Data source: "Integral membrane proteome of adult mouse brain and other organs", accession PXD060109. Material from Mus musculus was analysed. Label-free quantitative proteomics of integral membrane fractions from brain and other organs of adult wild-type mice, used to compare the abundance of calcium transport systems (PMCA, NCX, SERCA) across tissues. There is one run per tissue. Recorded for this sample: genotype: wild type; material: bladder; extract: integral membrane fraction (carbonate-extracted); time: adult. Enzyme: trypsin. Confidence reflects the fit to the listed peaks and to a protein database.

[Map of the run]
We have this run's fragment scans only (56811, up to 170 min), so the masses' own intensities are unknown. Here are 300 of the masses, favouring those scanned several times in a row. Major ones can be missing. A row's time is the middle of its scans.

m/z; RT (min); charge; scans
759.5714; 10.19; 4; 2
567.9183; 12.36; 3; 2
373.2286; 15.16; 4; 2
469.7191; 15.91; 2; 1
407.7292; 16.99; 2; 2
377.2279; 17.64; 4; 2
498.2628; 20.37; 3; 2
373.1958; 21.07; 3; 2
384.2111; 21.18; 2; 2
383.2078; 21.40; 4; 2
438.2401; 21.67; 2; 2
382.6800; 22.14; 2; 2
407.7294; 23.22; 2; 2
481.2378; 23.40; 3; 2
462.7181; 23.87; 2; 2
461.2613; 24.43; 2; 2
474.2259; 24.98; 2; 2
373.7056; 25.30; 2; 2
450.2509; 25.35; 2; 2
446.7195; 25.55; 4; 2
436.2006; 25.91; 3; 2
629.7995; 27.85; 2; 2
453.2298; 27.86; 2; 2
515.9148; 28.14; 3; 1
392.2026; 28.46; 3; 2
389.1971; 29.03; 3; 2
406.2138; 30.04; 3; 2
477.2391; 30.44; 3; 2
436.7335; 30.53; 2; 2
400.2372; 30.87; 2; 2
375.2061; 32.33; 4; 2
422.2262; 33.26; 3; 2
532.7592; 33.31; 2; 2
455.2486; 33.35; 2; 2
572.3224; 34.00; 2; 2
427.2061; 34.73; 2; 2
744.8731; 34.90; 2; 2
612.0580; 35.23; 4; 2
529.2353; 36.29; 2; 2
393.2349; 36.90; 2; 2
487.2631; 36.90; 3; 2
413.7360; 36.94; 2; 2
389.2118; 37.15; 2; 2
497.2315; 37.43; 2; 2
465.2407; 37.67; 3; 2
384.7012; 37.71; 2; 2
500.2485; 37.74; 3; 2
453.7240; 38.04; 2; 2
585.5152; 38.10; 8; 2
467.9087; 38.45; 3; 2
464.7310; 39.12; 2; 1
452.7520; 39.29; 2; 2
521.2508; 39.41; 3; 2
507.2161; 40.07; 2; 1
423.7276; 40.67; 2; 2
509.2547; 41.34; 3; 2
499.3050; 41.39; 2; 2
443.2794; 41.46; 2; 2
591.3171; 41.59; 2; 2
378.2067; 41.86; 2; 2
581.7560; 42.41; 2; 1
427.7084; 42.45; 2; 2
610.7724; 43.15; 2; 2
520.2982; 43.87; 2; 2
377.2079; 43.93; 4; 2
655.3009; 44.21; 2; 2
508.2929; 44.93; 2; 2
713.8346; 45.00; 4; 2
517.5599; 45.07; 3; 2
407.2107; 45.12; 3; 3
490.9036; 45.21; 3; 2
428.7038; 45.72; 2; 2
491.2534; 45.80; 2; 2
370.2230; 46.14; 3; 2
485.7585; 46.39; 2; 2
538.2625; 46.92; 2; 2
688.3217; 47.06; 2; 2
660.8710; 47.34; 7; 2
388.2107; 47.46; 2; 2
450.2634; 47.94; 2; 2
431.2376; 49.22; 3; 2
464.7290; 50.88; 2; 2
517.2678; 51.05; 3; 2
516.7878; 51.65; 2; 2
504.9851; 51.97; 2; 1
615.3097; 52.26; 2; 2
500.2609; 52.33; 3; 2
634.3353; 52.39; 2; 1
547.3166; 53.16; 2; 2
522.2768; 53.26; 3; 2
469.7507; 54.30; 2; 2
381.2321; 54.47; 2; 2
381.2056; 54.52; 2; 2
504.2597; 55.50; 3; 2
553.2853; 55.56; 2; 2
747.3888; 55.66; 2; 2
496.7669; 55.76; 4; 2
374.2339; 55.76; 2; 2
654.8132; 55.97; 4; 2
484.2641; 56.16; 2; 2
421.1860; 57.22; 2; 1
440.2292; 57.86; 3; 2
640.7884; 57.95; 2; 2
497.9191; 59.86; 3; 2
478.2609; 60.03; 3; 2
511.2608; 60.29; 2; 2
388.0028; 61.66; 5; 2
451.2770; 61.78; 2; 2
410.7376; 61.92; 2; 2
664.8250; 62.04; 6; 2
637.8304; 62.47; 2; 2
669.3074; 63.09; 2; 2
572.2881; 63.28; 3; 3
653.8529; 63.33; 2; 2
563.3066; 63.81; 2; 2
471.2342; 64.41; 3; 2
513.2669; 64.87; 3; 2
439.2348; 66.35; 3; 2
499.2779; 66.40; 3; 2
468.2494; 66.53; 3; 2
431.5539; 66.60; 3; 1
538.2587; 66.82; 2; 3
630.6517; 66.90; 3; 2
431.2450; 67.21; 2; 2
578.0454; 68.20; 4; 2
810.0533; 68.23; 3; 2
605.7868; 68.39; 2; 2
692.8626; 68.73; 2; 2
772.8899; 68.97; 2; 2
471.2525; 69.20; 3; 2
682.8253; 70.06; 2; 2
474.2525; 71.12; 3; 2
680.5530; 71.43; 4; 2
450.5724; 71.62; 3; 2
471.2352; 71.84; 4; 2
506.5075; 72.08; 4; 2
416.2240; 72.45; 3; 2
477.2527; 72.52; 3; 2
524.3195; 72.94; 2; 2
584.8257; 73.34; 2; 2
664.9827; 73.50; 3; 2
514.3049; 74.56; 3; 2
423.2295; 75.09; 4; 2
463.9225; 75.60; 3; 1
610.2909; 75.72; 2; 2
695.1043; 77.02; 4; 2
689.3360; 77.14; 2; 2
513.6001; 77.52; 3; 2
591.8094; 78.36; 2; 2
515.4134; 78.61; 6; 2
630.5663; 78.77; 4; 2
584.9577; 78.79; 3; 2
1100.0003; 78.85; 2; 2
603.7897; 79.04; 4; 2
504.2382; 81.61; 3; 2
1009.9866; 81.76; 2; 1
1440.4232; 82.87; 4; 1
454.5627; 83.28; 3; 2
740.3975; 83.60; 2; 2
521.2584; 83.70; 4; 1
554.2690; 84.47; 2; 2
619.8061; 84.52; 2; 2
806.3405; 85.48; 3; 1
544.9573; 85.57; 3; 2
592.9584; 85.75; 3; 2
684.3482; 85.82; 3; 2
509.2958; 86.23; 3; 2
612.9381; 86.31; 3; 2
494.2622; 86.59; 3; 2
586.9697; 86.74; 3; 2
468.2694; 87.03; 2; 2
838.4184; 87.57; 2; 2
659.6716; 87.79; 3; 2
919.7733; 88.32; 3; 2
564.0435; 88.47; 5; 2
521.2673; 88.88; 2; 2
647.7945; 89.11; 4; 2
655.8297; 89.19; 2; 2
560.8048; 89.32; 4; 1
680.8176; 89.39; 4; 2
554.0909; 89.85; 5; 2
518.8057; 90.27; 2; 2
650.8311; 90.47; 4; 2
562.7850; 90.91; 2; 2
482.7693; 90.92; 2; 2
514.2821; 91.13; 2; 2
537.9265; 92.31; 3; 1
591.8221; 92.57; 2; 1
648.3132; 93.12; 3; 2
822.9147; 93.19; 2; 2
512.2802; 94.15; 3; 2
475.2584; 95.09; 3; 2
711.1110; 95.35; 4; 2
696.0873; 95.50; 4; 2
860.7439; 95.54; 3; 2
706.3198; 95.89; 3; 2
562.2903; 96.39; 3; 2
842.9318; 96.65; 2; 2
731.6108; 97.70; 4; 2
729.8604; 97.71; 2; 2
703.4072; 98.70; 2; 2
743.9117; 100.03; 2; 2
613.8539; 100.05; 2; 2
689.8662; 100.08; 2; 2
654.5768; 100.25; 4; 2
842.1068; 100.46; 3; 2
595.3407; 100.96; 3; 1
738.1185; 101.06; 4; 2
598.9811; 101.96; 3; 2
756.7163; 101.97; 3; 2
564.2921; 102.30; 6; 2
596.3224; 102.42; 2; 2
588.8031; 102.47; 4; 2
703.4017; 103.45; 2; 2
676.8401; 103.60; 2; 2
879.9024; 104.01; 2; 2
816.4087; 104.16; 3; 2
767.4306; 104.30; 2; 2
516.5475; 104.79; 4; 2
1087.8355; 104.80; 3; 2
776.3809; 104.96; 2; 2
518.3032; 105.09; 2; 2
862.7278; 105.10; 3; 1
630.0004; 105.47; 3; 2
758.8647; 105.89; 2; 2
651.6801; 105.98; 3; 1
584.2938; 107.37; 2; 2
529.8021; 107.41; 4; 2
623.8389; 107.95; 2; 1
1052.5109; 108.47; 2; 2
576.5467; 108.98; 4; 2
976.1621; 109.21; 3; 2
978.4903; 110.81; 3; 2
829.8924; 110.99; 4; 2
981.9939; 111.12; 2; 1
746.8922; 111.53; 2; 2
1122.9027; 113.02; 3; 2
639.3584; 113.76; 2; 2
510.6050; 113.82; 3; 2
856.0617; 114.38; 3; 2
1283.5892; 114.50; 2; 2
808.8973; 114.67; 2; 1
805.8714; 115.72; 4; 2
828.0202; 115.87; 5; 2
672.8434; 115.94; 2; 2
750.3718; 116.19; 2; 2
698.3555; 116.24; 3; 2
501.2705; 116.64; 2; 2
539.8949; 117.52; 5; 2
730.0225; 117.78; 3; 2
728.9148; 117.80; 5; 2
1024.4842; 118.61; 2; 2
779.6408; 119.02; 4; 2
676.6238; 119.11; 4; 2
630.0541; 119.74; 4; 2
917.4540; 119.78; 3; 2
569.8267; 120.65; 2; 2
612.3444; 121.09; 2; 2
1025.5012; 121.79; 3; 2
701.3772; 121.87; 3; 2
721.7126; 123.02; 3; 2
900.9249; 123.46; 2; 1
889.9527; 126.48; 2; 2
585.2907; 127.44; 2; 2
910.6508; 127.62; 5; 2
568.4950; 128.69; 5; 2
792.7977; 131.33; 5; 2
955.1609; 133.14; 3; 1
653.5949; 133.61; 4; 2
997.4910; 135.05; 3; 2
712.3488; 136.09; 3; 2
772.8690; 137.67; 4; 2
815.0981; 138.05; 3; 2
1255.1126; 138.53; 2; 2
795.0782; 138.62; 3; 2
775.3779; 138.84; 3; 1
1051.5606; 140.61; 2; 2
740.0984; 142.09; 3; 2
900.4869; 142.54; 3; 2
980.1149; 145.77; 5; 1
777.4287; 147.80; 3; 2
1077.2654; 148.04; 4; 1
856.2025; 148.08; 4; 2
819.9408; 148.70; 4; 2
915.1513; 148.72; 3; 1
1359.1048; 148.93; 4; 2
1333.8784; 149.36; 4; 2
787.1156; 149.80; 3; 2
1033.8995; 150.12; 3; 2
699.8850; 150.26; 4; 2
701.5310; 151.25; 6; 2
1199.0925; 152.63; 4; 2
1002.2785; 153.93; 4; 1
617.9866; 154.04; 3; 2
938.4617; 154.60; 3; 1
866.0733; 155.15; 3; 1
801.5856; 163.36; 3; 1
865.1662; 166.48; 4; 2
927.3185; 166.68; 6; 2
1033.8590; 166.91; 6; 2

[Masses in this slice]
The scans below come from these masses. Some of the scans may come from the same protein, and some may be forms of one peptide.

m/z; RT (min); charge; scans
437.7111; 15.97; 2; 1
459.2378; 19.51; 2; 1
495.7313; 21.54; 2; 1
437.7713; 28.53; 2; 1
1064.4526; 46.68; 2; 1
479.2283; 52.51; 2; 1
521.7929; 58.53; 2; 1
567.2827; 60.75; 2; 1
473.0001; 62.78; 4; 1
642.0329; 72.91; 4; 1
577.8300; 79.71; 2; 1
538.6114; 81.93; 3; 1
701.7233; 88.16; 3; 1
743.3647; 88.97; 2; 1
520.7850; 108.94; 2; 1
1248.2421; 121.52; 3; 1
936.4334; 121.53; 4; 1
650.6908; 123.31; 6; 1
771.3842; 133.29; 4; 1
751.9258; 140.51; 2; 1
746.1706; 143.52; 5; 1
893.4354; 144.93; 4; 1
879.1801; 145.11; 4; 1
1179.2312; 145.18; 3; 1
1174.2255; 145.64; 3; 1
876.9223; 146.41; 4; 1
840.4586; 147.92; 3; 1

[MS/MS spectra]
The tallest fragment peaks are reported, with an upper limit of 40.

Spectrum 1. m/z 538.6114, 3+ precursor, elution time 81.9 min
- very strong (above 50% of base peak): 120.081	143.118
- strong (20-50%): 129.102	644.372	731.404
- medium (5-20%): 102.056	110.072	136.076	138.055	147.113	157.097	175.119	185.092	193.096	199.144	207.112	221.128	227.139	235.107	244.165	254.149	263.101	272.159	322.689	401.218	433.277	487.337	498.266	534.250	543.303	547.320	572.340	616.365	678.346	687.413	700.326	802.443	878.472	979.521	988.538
Peptide candidates: {"(cam)-LTFDTTFSPNTGKK": 0.70}
Annotation: 120.08 [imm F], 143.12 [a(1)+], 644.37 [y(6)+], 731.40 [y(7)+], 129.10 [y(1)-H2O+], 878.47 [y(8)+], 272.16 [b(2)+], 185.09 [SP internal], 147.11 [y(1)+], 322.69 [y(6)++], 235.11 [FS internal], 254.15 [b(2)-H2O+], 534.25 [b(4)+], 263.10 [FD internal], 547.32 [y(5)+], 157.10 [SP-CO internal], 244.17 [a(2)+], 979.52 [y(9)+], 401.22 [b(3)-H2O+], 433.28 [y(4)+], 207.11 [FS-CO internal], 498.27 [PNTGK internal]

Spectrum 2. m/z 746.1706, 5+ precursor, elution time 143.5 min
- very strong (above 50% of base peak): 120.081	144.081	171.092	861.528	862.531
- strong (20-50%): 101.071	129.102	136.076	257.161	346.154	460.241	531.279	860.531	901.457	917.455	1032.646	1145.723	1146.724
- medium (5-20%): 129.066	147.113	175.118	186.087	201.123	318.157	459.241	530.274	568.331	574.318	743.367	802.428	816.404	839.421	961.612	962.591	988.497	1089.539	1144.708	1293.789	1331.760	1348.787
Peptide candidates: {"FQSSAVMALQEASEAYLVGLFEDTNLC(cam)AIH(cam)AKR": 0.25, "FQSSAVMALQEASEAYLVGLFEDTNLC(cam)AIHAK(cam)R": 0.10}
Annotation (first sequence): 120.08 [imm F], 136.08 [imm Y], 917.46 [b(9)-H2O+], 901.46 [y(15)++], 101.07 [imm Q], 816.40 [y(13)++], 175.12 [y(1)+], 568.33 [y(4)+]

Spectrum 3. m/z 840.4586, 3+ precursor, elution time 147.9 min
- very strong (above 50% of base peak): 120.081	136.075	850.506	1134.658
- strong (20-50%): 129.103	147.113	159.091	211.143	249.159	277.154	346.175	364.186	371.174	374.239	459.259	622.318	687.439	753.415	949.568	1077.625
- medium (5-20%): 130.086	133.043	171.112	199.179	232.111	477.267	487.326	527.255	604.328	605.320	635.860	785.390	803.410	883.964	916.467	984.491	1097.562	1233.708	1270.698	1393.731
Peptide candidates: {"YLSYLLYPLC(cam)VGGAVYSLLNIK": 0.99}
Annotation: 136.08 [imm Y], 1134.66 [y(11)+], 850.51 [y(7)+], 129.10 [y(1)-H2O+], 249.16 [a(2)+], 687.44 [y(6)+], 622.32 [b(5)-H2O+], 277.15 [b(2)+], 374.24 [y(3)+], 371.17 [PLC(cam) internal], 364.19 [b(3)+], 949.57 [y(8)+], 211.14 [PL internal], 147.11 [y(1)+], 1077.63 [y(10)+], 753.42 [b(6)+], 346.18 [b(3)-H2O+], 487.33 [y(4)+], 1393.73 [y(13)+], 477.27 [LSYL internal], 527.26 [b(4)+], 133.04 [imm C(cam)], 916.47 [b(7)+], 883.96 [y(16)++], 1233.71 [y(12)+], 130.09 [y(1)-NH3+], 171.11 [AV internal]

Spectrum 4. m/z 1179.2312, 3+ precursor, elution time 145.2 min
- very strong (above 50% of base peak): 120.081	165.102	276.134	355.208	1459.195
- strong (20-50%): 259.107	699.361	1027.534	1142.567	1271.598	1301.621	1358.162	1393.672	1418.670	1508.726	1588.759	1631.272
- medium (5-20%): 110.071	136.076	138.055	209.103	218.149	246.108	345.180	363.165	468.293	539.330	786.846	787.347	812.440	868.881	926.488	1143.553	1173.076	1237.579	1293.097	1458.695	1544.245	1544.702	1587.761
Peptide candidates: {"FQSSAVMALQEASEAYLVGLFEDTNLC(cam)AIHAK, carrying a sodium ion in place of a proton (+21.982 Da) at an undetermined site": 0.40}
Annotation: 120.08 [imm F], 276.13 [b(2)+], 355.21 [y(3)+], 1418.67 [y(12)+], 1271.60 [y(11)+], 1027.53 [y(9)+], 699.36 [y(6)+], 259.11 [b(2)-NH3+], 1142.57 [y(10)+], 136.08 [imm Y], 363.17 [b(3)+], 209.10 [HA internal], 1458.70 [y(26)++], 468.29 [y(4)+], 539.33 [y(5)+], 110.07 [imm H], 218.15 [y(2)+], 926.49 [y(8)+], 246.11 [SSA internal], 812.44 [y(7)+]

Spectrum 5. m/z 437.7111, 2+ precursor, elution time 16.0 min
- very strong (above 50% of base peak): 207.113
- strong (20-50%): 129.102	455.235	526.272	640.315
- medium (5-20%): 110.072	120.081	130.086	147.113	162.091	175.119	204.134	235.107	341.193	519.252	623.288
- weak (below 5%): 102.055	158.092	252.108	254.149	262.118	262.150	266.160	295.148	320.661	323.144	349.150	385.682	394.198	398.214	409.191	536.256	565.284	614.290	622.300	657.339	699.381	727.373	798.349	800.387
Peptide candidates: {"SFNAGGH(cam)K": 0.75}
Annotation: 207.11 [a(2)+], 640.32 [y(6)+], 129.10 [y(1)-H2O+], 526.27 [y(5)+], 455.24 [y(4)+], 120.08 [imm F], 235.11 [b(2)+], 623.29 [y(6)-NH3+], 110.07 [imm H], 341.19 [y(2)+], 147.11 [y(1)+], 130.09 [y(1)-NH3+], 320.66 [y(6)++], 394.20 [y(7)++], 398.21 [y(3)+], 349.15 [b(3)+], 252.11 [GH(cam) internal], 262.12 [FN internal], 385.68 [y(7)-NH3++]

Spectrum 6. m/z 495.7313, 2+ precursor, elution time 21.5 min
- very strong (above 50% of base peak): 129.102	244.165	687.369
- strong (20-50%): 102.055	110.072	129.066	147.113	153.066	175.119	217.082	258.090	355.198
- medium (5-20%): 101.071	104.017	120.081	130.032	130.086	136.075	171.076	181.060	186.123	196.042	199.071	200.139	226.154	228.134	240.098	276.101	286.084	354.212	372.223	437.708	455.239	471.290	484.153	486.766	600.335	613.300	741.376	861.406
Peptide candidates: {"EC(pam)SEVQPK": 0.90}
Annotation: 244.17 [y(2)+], 129.10 [y(1)-H2O+], 687.37 [y(6)+], 147.11 [y(1)+], 355.20 [y(3)-NH3+], 102.06 [a(1)+], 217.08 [SE internal], 354.21 [y(3)-H2O+], 286.08 [b(2)-H2O+], 471.29 [y(4)+], 228.13 [VQ internal], 130.09 [y(1)-NH3+], 101.07 [imm Q], 600.34 [y(5)+], 226.15 [y(2)-H2O+], 276.10 [a(2)+], 372.22 [y(3)+], 199.07 [SE-H2O internal], 200.14 [VQ-CO internal], 861.41 [y(7)+]

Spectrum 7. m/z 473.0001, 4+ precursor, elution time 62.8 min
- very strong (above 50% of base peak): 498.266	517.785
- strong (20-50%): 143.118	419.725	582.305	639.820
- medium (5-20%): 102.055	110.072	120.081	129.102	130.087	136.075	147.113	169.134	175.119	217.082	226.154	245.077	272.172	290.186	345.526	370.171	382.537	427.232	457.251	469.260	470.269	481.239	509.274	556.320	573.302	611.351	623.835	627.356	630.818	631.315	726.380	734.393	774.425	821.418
Peptide candidates: {"KPSNALDEPVSHWRPR": 0.99}
Annotation: 517.79 [y(8)++], 498.27 [b(5)+], 639.82 [y(10)++], 582.31 [y(9)++], 419.73 [y(6)++], 573.30 [y(9)-H2O++], 726.38 [b(7)+], 469.26 [y(7)++], 345.53 [y(8)+++], 102.06 [imm E], 509.27 [y(8)-NH3++], 175.12 [y(1)+], 370.17 [PSNA internal], 481.24 [b(5)-NH3+], 611.35 [b(6)+], 631.32 [y(10)-H2O++ isotope], 470.27 [a(5)+], 245.08 [DE internal], 272.17 [y(2)+], 110.07 [imm H], 226.15 [b(2)+], 821.42 [y(6)-NH3+], 427.23 [b(4)+], 630.82 [y(10)-H2O++], 217.08 [DE-CO internal]

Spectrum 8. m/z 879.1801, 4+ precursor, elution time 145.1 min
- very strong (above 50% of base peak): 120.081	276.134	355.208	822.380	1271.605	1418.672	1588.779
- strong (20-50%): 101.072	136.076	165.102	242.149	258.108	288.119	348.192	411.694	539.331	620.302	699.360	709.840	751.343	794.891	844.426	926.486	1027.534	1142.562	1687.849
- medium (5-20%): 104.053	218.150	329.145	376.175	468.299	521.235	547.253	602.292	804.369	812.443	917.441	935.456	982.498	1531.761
Peptide candidates: {"FQSSAVMALQEASEAYLVGLFEDTNLC(cam)AIHAK": 0.99}
Annotation: 1588.78 [y(14)+], 120.08 [imm F], 1418.67 [y(12)+], 276.13 [b(2)+], 355.21 [y(3)+], 1271.61 [y(11)+], 822.38 [b(8)+], 1142.56 [y(10)+], 620.30 [b(6)+], 258.11 [QE internal], 136.08 [imm Y], 699.36 [y(6)+], 751.34 [b(7)+], 242.15 [LQ internal], 794.89 [y(14)++], 1027.53 [y(9)+], 844.43 [y(15)++], 288.12 [EAS internal], 1687.85 [y(15)+], 101.07 [imm Q], 539.33 [y(5)+], 926.49 [y(8)+], 709.84 [y(12)++], 348.19 [AYL internal], 218.15 [y(2)+], 602.29 [b(6)-H2O+], 104.05 [imm M], 804.37 [b(8)-H2O+], 1531.76 [y(13)+], 982.50 [y(17)++], 812.44 [y(7)+], 329.15 [QEA internal], 935.46 [b(9)+], 521.24 [b(5)+]

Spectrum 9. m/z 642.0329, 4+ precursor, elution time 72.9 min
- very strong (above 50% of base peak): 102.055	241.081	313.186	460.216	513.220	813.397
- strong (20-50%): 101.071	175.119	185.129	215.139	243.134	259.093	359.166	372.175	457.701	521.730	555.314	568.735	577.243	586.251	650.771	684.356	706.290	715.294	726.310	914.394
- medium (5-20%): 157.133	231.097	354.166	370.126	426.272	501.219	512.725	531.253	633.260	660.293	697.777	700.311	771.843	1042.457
Peptide candidates: no peptide assigned

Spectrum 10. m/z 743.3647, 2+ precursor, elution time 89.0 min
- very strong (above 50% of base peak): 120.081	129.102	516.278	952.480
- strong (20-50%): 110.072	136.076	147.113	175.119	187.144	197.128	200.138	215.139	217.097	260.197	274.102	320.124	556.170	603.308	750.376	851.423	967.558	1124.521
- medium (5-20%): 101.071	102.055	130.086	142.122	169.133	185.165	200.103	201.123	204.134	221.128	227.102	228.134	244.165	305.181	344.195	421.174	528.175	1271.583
Peptide candidates: {"LTFD(cam)TTFSPNTGK": 0.90}
Annotation: 120.08 [imm F], 129.10 [y(1)-H2O+], 516.28 [y(5)+], 952.48 [y(9)+], 603.31 [y(6)+], 147.11 [y(1)+], 851.42 [y(8)+], 320.12 [FD(cam) internal], 750.38 [y(7)+], 1124.52 [y(10)+], 215.14 [b(2)+], 187.14 [a(2)+], 197.13 [b(2)-H2O+], 274.10 [D(cam)T internal], 1271.58 [y(11)+], 130.09 [y(1)-NH3+], 421.17 [TFD(cam) internal], 204.13 [y(2)+], 344.20 [b(3)-H2O+], 305.18 [y(3)+]

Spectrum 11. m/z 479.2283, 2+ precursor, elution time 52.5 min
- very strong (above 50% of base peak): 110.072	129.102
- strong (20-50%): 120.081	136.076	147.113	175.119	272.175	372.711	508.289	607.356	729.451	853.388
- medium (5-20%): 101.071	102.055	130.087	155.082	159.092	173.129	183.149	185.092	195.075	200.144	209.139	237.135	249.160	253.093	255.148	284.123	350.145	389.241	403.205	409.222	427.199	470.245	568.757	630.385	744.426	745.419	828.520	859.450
Peptide candidates: none found

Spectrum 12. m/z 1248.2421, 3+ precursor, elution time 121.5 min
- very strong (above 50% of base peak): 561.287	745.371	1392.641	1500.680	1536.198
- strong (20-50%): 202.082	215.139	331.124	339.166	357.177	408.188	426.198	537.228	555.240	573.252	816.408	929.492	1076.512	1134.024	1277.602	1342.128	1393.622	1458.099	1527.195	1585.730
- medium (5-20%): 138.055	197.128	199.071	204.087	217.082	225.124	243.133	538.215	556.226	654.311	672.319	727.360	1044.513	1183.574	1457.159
Peptide candidates: {"ELNSEVASETESTVDSEFSRPQFEDLAPSPTSEK": 0.99}
Annotation: 745.37 [y(7)+], 1536.20 [y(28)++], 1500.68 [y(27)++], 561.29 [y(5)+], 1392.64 [y(25)++], 555.24 [b(5)-H2O+], 339.17 [b(3)-H2O+], 1585.73 [y(29)++], 929.49 [y(9)+], 1076.51 [y(19)++], 1277.60 [y(23)++], 215.14 [a(2)+], 816.41 [y(8)+], 426.20 [b(4)-H2O+], 573.25 [b(5)+], 1134.02 [y(20)++], 202.08 [NS internal], 1342.13 [y(24)++], 331.12 [NSE internal], 357.18 [b(3)+], 1527.20 [y(28)-H2O++], 199.07 [SE-H2O internal], 1457.16 [y(26)++], 654.31 [b(6)-H2O+], 243.13 [b(2)+], 672.32 [b(6)+], 217.08 [SE internal], 225.12 [b(2)-H2O+], 1044.51 [y(10)+], 556.23 [b(5)-NH3+], 727.36 [y(7)-H2O+]

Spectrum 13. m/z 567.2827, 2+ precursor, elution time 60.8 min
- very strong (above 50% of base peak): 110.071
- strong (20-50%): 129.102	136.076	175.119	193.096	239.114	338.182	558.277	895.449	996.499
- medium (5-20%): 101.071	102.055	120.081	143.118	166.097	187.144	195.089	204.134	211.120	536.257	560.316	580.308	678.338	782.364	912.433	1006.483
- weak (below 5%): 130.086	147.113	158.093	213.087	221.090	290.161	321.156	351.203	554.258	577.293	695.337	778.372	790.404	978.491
Peptide candidates: {"HTLSDLEYR": 0.99}
Annotation: 110.07 [imm H], 895.45 [y(7)+], 558.28 [parent-H2O++], 996.50 [y(8)+], 136.08 [imm Y], 239.11 [b(2)+], 338.18 [y(2)+], 175.12 [y(1)+], 782.36 [y(6)+], 580.31 [y(4)+], 211.12 [a(2)+], 102.06 [imm E], 695.34 [y(5)+], 158.09 [y(1)-NH3+], 978.49 [y(8)-H2O+], 778.37 [b(7)-H2O+], 321.16 [y(2)-NH3+], 554.26 [b(5)+]

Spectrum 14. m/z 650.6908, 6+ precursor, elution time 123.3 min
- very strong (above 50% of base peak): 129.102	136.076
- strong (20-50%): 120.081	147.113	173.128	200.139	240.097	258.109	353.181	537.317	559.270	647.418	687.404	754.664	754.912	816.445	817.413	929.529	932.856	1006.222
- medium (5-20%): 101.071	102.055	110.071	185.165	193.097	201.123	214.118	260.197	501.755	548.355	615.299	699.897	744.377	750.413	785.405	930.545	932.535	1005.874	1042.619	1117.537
Peptide candidates: {"VNNSSLIGVGYTQTLRPGVKLTLSALVDGKSFNAGGHK": 0.60}
Annotation: 129.10 [y(1)-H2O+], 136.08 [imm Y], 120.08 [imm F], 147.11 [y(1)+], 559.27 [y(11)++], 932.54 [y(27)+++], 110.07 [imm H], 501.76 [y(10)++], 615.30 [b(6)+], 1117.54 [y(11)+], 785.41 [b(8)+], 1005.87 [y(29)+++], 744.38 [y(15)++], 101.07 [imm Q], 214.12 [b(2)+]

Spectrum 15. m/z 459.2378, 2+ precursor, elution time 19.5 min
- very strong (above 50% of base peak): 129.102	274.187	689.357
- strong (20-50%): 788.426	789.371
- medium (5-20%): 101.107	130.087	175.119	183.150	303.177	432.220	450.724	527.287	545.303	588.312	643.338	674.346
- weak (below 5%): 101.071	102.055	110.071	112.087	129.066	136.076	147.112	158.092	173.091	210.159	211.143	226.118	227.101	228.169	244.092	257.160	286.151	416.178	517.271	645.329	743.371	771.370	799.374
Peptide candidates: {"KDELEQR": 0.99}
Annotation: 789.37 [y(6)+], 175.12 [y(1)+], 674.35 [y(5)+], 450.72 [parent-NH3++], 303.18 [y(2)+], 545.30 [y(4)+], 101.11 [a(1)+], 432.22 [y(3)+], 227.10 [b(2)-NH3+], 158.09 [y(1)-NH3+], 226.12 [b(2)-H2O+], 101.07 [imm Q], 286.15 [y(2)-NH3+], 102.06 [imm E], 112.09 [imm R-NH3]

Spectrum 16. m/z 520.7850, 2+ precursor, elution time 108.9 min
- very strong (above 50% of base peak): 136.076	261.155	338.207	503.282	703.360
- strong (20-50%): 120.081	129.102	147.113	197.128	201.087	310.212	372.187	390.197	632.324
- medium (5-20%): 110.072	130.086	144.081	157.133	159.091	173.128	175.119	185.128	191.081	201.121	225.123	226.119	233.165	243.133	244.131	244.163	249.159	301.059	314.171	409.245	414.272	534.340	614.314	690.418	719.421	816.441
Peptide candidates: {"(pyro)-QLIAELENK": 0.99}
Annotation: 703.36 [y(6)+], 338.21 [b(3)+], 261.16 [y(2)+], 503.28 [y(4)+], 129.10 [y(1)-H2O+], 632.32 [y(5)+], 201.09 [AE internal], 310.21 [a(3)+], 197.13 [a(2)+], 147.11 [y(1)+], 372.19 [y(3)-H2O+], 390.20 [y(3)+], 157.13 [IA-CO internal], 314.17 [IAE internal], 185.13 [IA internal], 614.31 [y(5)-H2O+], 409.25 [b(4)+], 130.09 [y(1)-NH3+], 816.44 [y(7)+], 225.12 [b(2)+], 243.13 [EL internal], 244.13 [y(2)-NH3+]

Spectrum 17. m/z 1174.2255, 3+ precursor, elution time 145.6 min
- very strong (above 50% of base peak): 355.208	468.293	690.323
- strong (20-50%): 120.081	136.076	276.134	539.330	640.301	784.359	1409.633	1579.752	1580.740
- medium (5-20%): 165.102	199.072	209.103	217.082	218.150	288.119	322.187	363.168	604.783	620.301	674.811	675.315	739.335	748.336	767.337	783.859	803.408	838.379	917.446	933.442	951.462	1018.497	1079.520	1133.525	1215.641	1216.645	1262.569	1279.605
Relative to scan 8, the neutral mass is about 6.96 Da heavier. Shared peaks include that scan's b(2)+, b(6)+, y(2)+, y(3)+ and y(5)+.
Peptide candidates: {"FQSSAVM(ox)ALQEASEAYLVGLFEDTNLC(triox)AIHAK": 0.90}
Annotation: 355.21 [y(3)+], 468.29 [y(4)+], 690.32 [y(6)+], 539.33 [y(5)+], 136.08 [imm Y], 120.08 [imm F], 276.13 [b(2)+], 1579.75 [y(14)+], 1409.63 [y(12)+], 1018.50 [y(9)+], 951.46 [b(9)+], 209.10 [HA internal], 218.15 [y(2)+], 1133.53 [y(10)+], 803.41 [y(7)+], 288.12 [EAS internal], 917.45 [y(8)+], 620.30 [b(6)+], 1262.57 [y(11)+], 838.38 [b(8)+], 767.34 [b(7)+], 1079.52 [b(10)+], 363.17 [b(3)+], 322.19 [AIH internal], 1279.61 [b(12)+], 199.07 [SE-H2O internal], 933.44 [b(9)-H2O+], 217.08 [SE internal]

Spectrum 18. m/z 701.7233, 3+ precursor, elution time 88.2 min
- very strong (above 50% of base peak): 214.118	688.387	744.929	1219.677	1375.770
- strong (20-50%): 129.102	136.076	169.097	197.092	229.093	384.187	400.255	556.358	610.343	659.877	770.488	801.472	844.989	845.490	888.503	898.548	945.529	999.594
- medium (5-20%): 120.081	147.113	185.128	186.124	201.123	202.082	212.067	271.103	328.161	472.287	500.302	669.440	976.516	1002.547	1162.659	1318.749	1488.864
Peptide candidates: {"VNNSSLIGVGYTQTLRPGVK": 0.99}
Annotation: 688.39 [y(13)++], 1219.68 [y(11)+], 214.12 [b(2)+], 744.93 [y(14)++], 1375.77 [y(13)+], 999.59 [y(9)+], 400.26 [y(4)+], 610.34 [y(11)++], 197.09 [b(2)-NH3+], 845.49 [y(16)++ isotope], 770.49 [y(7)+], 898.55 [y(8)+], 136.08 [imm Y], 801.47 [y(15)++], 129.10 [y(1)-H2O+], 945.53 [y(18)++], 888.50 [y(17)++], 844.99 [y(16)++], 229.09 [NN internal], 556.36 [y(5)+], 659.88 [y(12)++], 1162.66 [y(10)+], 202.08 [NS internal], 669.44 [y(6)+], 186.12 [a(2)+], 328.16 [b(3)+], 147.11 [y(1)+], 1488.86 [y(14)+], 201.12 [SL internal], 1318.75 [y(12)+], 1002.55 [y(19)++], 500.30 [y(9)++]

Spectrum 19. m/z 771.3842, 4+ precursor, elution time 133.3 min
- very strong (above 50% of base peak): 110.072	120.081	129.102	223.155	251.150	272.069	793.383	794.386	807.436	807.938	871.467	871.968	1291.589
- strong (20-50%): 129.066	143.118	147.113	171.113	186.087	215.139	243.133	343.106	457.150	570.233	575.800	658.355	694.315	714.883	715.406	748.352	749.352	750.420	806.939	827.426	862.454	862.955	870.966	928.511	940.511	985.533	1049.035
Peptide candidates: none found

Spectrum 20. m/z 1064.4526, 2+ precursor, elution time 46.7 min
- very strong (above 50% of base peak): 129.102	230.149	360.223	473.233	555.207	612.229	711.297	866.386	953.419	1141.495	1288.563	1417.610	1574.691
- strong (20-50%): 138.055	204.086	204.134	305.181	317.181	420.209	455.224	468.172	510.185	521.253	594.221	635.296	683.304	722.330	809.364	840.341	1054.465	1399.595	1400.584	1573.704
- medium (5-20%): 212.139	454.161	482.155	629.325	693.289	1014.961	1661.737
Peptide candidates: {"TKSC(triox)SGVEFSTSGSSNTDTGK": 0.90}
Annotation: 129.10 [y(1)-H2O+], 1141.50 [y(12)+], 1417.61 [y(14)+], 230.15 [b(2)+], 1288.56 [y(13)+], 953.42 [y(10)+], 711.30 [b(7)+], 555.21 [b(5)+], 866.39 [y(9)+], 612.23 [b(6)+], 1054.47 [y(11)+], 305.18 [y(3)+], 722.33 [y(7)+], 1573.70 [y(16)+], 317.18 [b(3)+], 683.30 [a(7)+], 204.13 [y(2)+], 521.25 [y(5)+], 594.22 [b(6)-H2O+], 840.34 [b(8)+], 635.30 [y(6)+], 420.21 [y(4)+], 1400.58 [y(14)-NH3+], 468.17 [b(4)+], 1399.60 [y(14)-H2O+], 809.36 [y(8)+], 212.14 [b(2)-H2O+], 693.29 [b(7)-H2O+], 454.16 [KSC(triox)S internal]

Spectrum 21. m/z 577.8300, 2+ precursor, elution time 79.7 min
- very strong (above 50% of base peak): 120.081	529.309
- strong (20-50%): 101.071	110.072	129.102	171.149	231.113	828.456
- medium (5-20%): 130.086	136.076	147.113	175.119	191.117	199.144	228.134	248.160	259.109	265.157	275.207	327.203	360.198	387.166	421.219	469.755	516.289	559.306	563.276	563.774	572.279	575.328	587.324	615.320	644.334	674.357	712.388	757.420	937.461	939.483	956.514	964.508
Peptide candidates: {"VVQALDPLGSR": 0.99}
Annotation: 529.31 [y(5)+], 171.15 [a(2)+], 101.07 [imm Q], 828.46 [y(8)+], 956.51 [y(9)+], 757.42 [y(7)+], 175.12 [y(1)+], 644.33 [y(6)+], 469.76 [y(9)-H2O++], 199.14 [b(2)+], 939.48 [y(9)-NH3+], 327.20 [b(3)+], 265.16 [y(5)++]

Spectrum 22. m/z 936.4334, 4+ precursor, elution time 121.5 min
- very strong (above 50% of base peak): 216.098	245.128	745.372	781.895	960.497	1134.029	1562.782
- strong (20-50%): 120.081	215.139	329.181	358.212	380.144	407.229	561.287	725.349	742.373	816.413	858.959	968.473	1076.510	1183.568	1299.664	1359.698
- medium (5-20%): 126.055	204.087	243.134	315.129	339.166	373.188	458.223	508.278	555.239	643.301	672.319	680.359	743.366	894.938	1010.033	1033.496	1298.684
Same neutral mass as scan 12, in a different charge state and at about the same time. Shared peaks include scan 12's b(2)+, b(6)+, y(5)+, y(7)+, y(8)+, y(19)++ and y(20)++.
Peptide candidates: {"ELNSEVASETESTVDSEFSRPQFEDLAPSPTSEK": 0.90}
Annotation: 745.37 [y(7)+], 1134.03 [y(20)++], 561.29 [y(5)+], 329.18 [a(3)+], 1076.51 [y(19)++], 968.47 [y(17)++], 725.35 [b(7)-H2O+], 816.41 [y(8)+], 120.08 [imm F], 1183.57 [y(21)++], 215.14 [a(2)+], 373.19 [y(7)++], 243.13 [b(2)+], 555.24 [b(5)-H2O+], 743.37 [b(7)+], 672.32 [b(6)+], 894.94 [y(16)++], 339.17 [b(3)-H2O+]

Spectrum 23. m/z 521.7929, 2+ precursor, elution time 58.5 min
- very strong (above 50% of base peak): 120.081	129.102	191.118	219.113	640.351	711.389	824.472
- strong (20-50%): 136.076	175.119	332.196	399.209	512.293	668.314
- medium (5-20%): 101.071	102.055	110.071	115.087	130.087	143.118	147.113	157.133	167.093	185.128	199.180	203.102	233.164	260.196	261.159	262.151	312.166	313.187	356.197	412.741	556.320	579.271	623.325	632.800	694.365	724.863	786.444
Peptide candidates: {"AFLAQIHSR": 0.99}
Annotation: 120.08 [imm F], 711.39 [y(6)+], 191.12 [a(2)+], 219.11 [b(2)+], 824.47 [y(7)+], 640.35 [y(5)+], 175.12 [y(1)+], 512.29 [y(4)+], 399.21 [y(3)+], 332.20 [b(3)+], 356.20 [y(6)++], 110.07 [imm H], 412.74 [y(7)++], 262.15 [y(2)+], 233.16 [FL-CO internal], 101.07 [imm Q], 694.37 [y(6)-NH3+], 185.13 [LA internal], 157.13 [LA-CO internal], 313.19 [LAQ internal], 312.17 [y(5)-NH3++], 623.33 [y(5)-NH3+], 261.16 [FL internal]

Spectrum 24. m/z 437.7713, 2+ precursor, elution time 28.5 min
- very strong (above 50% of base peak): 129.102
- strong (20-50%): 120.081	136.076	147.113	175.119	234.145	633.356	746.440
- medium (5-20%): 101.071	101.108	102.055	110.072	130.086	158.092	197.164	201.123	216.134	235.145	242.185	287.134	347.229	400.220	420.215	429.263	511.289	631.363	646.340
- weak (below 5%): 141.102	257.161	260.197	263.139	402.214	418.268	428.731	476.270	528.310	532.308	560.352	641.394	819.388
Peptide candidates: {"KLTNALSK": 0.99}
Annotation: 129.10 [y(1)-H2O+], 633.36 [y(6)+], 746.44 [y(7)+], 147.11 [y(1)+], 234.15 [y(2)+], 130.09 [y(1)-NH3+], 287.13 [TNA internal], 400.22 [LTNA internal], 201.12 [y(4)-NH3++], 347.23 [y(3)+], 511.29 [b(5)-NH3+], 216.13 [y(2)-H2O+], 242.19 [b(2)+], 101.11 [a(1)+], 528.31 [b(5)+], 532.31 [y(5)+], 641.39 [b(6)+], 418.27 [y(4)+]

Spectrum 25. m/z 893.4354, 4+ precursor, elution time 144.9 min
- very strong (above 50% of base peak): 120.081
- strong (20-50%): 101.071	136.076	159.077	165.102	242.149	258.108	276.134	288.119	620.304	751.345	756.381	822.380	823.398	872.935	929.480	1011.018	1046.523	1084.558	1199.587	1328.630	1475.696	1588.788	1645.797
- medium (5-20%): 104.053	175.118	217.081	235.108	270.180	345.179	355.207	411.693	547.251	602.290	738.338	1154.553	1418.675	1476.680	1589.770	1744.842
Peptide candidates: {"FQSSAVMALQEASEAYLVGLFEDTNLC(cam)AIH(cam)AK": 0.40}
Annotation: 120.08 [imm F], 1645.80 [y(14)+], 276.13 [b(2)+], 823.40 [y(14)++], 136.08 [imm Y], 822.38 [b(8)+], 1475.70 [y(12)+], 620.30 [b(6)+], 1588.79 [y(13)+], 1328.63 [y(11)+], 159.08 [SA internal], 242.15 [LQ internal], 1011.02 [y(17)++], 872.94 [y(15)++], 258.11 [QE internal], 751.35 [b(7)+], 288.12 [EAS internal], 1046.52 [y(18)++], 1199.59 [y(10)+], 1084.56 [y(9)+], 929.48 [y(16)++], 756.38 [y(6)+], 101.07 [imm Q], 602.29 [b(6)-H2O+], 217.08 [SE internal], 104.05 [imm M], 1744.84 [y(15)+], 270.18 [LVG internal], 738.34 [y(12)++], 345.18 [SSAV internal], 1154.55 [y(20)++], 235.11 [AY internal]

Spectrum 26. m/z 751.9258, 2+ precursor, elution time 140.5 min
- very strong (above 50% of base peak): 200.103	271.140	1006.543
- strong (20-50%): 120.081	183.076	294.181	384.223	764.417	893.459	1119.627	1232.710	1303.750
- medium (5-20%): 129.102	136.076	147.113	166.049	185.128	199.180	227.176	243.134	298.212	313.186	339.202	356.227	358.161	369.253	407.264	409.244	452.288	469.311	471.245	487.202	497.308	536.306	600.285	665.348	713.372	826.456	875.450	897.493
Peptide candidates: {"AQALLLEVEEIFK": 0.99}
Annotation: 271.14 [b(3)+], 200.10 [b(2)+], 1006.54 [y(8)+], 1119.63 [y(9)+], 893.46 [y(7)+], 1303.75 [y(11)+], 183.08 [b(2)-NH3+], 384.22 [b(4)+], 764.42 [y(6)+], 1232.71 [y(10)+], 120.08 [imm F], 294.18 [y(2)+], 536.31 [y(4)+], 298.21 [ALL internal], 665.35 [y(5)+], 313.19 [QAL internal], 185.13 [AL internal], 356.23 [a(4)+], 129.10 [y(1)-H2O+], 497.31 [b(5)+], 147.11 [y(1)+], 469.31 [a(5)+], 487.20 [EVEE internal], 358.16 [EVE internal], 407.26 [y(3)+], 227.18 [LL internal], 199.18 [LL-CO internal], 243.13 [LE internal], 875.45 [y(7)-H2O+], 471.25 [LEVE internal]

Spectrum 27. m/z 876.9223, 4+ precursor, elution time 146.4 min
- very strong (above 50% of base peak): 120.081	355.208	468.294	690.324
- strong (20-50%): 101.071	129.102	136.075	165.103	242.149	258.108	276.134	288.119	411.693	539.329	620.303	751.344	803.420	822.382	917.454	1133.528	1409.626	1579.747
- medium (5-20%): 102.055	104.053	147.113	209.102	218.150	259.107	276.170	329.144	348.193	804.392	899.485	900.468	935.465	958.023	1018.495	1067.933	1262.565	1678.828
Relative to scan 8, the neutral mass is about 9.03 Da lighter. Shared peaks include scan 8's b(2)+, b(6)+, b(7)+, b(8)+, b(9)+, y(2)+, y(3)+ and y(5)+. Moved by the same mass: scan 8's y(6)+ to 690.32, y(8)+ to 917.45, y(9)+ to 1018.50, y(10)+ to 1133.53, y(11)+ to 1262.57.
Peptide candidates: {"FQSSAVMALQEASEAYLVGLFEDTNLC(triox)AIHAK": 0.90}
Annotation: 120.08 [imm F], 355.21 [y(3)+], 690.32 [y(6)+], 468.29 [y(4)+], 136.08 [imm Y], 539.33 [y(5)+], 620.30 [b(6)+], 276.13 [b(2)+], 822.38 [b(8)+], 917.45 [y(8)+], 242.15 [LQ internal], 1409.63 [y(12)+], 129.10 [y(1)-H2O+], 751.34 [b(7)+], 1579.75 [y(14)+], 258.11 [QE internal], 288.12 [EAS internal], 1133.53 [y(10)+], 101.07 [imm Q], 218.15 [y(2)+], 1018.50 [y(9)+], 104.05 [imm M], 209.10 [HA internal], 935.47 [b(9)+], 102.06 [imm E], 1262.57 [y(11)+], 1678.83 [y(15)+], 259.11 [b(2)-NH3+], 348.19 [AYL internal], 147.11 [y(1)+], 329.14 [QEA internal]

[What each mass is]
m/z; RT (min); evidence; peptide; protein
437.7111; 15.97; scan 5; SFNAGGH(cam)K (uncertain); Vdac2, if the peptide is right
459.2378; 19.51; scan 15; KDELEQR; Dtna (or a close relative)
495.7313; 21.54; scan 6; EC(pam)SEVQPK; Ndufa2
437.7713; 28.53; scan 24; KLTNALSK; Dtna
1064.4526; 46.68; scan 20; TKSC(triox)SGVEFSTSGSSNTDTGK; Vdac2
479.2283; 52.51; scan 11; unassigned; -
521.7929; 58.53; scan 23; AFLAQIHSR; Dtna
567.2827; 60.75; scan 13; HTLSDLEYR; Pof1b
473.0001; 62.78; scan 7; KPSNALDEPVSHWRPR; Clptm1l
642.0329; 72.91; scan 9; unassigned; -
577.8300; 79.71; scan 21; VVQALDPLGSR; Pof1b
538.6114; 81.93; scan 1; (cam)-LTFDTTFSPNTGKK (uncertain); Vdac2, if the peptide is right
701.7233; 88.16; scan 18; VNNSSLIGVGYTQTLRPGVK; Vdac2
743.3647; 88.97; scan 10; LTFD(cam)TTFSPNTGK; Vdac2
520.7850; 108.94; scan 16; (pyro)-QLIAELENK; Dtna (or a close relative)
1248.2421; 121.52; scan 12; ELNSEVASETESTVDSEFSRPQFEDLAPSPTSEK; Dtna
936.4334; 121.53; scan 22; ELNSEVASETESTVDSEFSRPQFEDLAPSPTSEK; Dtna
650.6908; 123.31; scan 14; VNNSSLIGVGYTQTLRPGVKLTLSALVDGKSFNAGGHK (uncertain); Vdac2, if the peptide is right
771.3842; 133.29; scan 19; unassigned; -
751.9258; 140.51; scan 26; AQALLLEVEEIFK; Entpd5
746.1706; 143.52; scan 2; FQSSAVMALQEASEAYLVGLFEDTNLC(cam)AIH(cam)AKR (only a guess); H3c2, if the peptide is right
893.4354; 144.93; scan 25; FQSSAVMALQEASEAYLVGLFEDTNLC(cam)AIH(cam)AK (only a guess); H3c2, if the peptide is right
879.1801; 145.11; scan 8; FQSSAVMALQEASEAYLVGLFEDTNLC(cam)AIHAK; H3c2
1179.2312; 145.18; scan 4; FQSSAVMALQEASEAYLVGLFEDTNLC(cam)AIHAK plus a sodium ion in place of a proton (+21.982 Da), site not determined (only a guess); H3c2, if the peptide is right
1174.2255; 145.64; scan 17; FQSSAVM(ox)ALQEASEAYLVGLFEDTNLC(triox)AIHAK; H3c2
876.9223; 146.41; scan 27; FQSSAVMALQEASEAYLVGLFEDTNLC(triox)AIHAK; H3c2
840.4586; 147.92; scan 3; YLSYLLYPLC(cam)VGGAVYSLLNIK; Clptm1l

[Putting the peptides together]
- Scans 3 and 7: 2 peptides of Lipid scramblase CLPTM1L (Clptm1l, Q8BXA5). These scans cover residues 159-174 and 404-425 of its 539 residues.
- Scans 10, 18 and 20: 3 peptides of Non-selective voltage-gated ion channel VDAC2 (Vdac2, Q60930). These scans cover residues 45-65, 109-121 and 249-268 of its 295 residues. Scans 1, 5 and 14 may belong here too.
- Scans 12, 15, 16, 22, 23 and 24: 5 peptides of Dystrobrevin alpha (Dtna, Q9D2N4). These scans cover residues 298-305, 471-479, 522-528 and 638-680 of its 746 residues. 2 of the peptides could also come from a close relative.
- Scans 13 and 21: 2 peptides of Protein POF1B (Pof1b, Q8K4L4). These scans cover residues 63-73 and 408-416 of its 587 residues.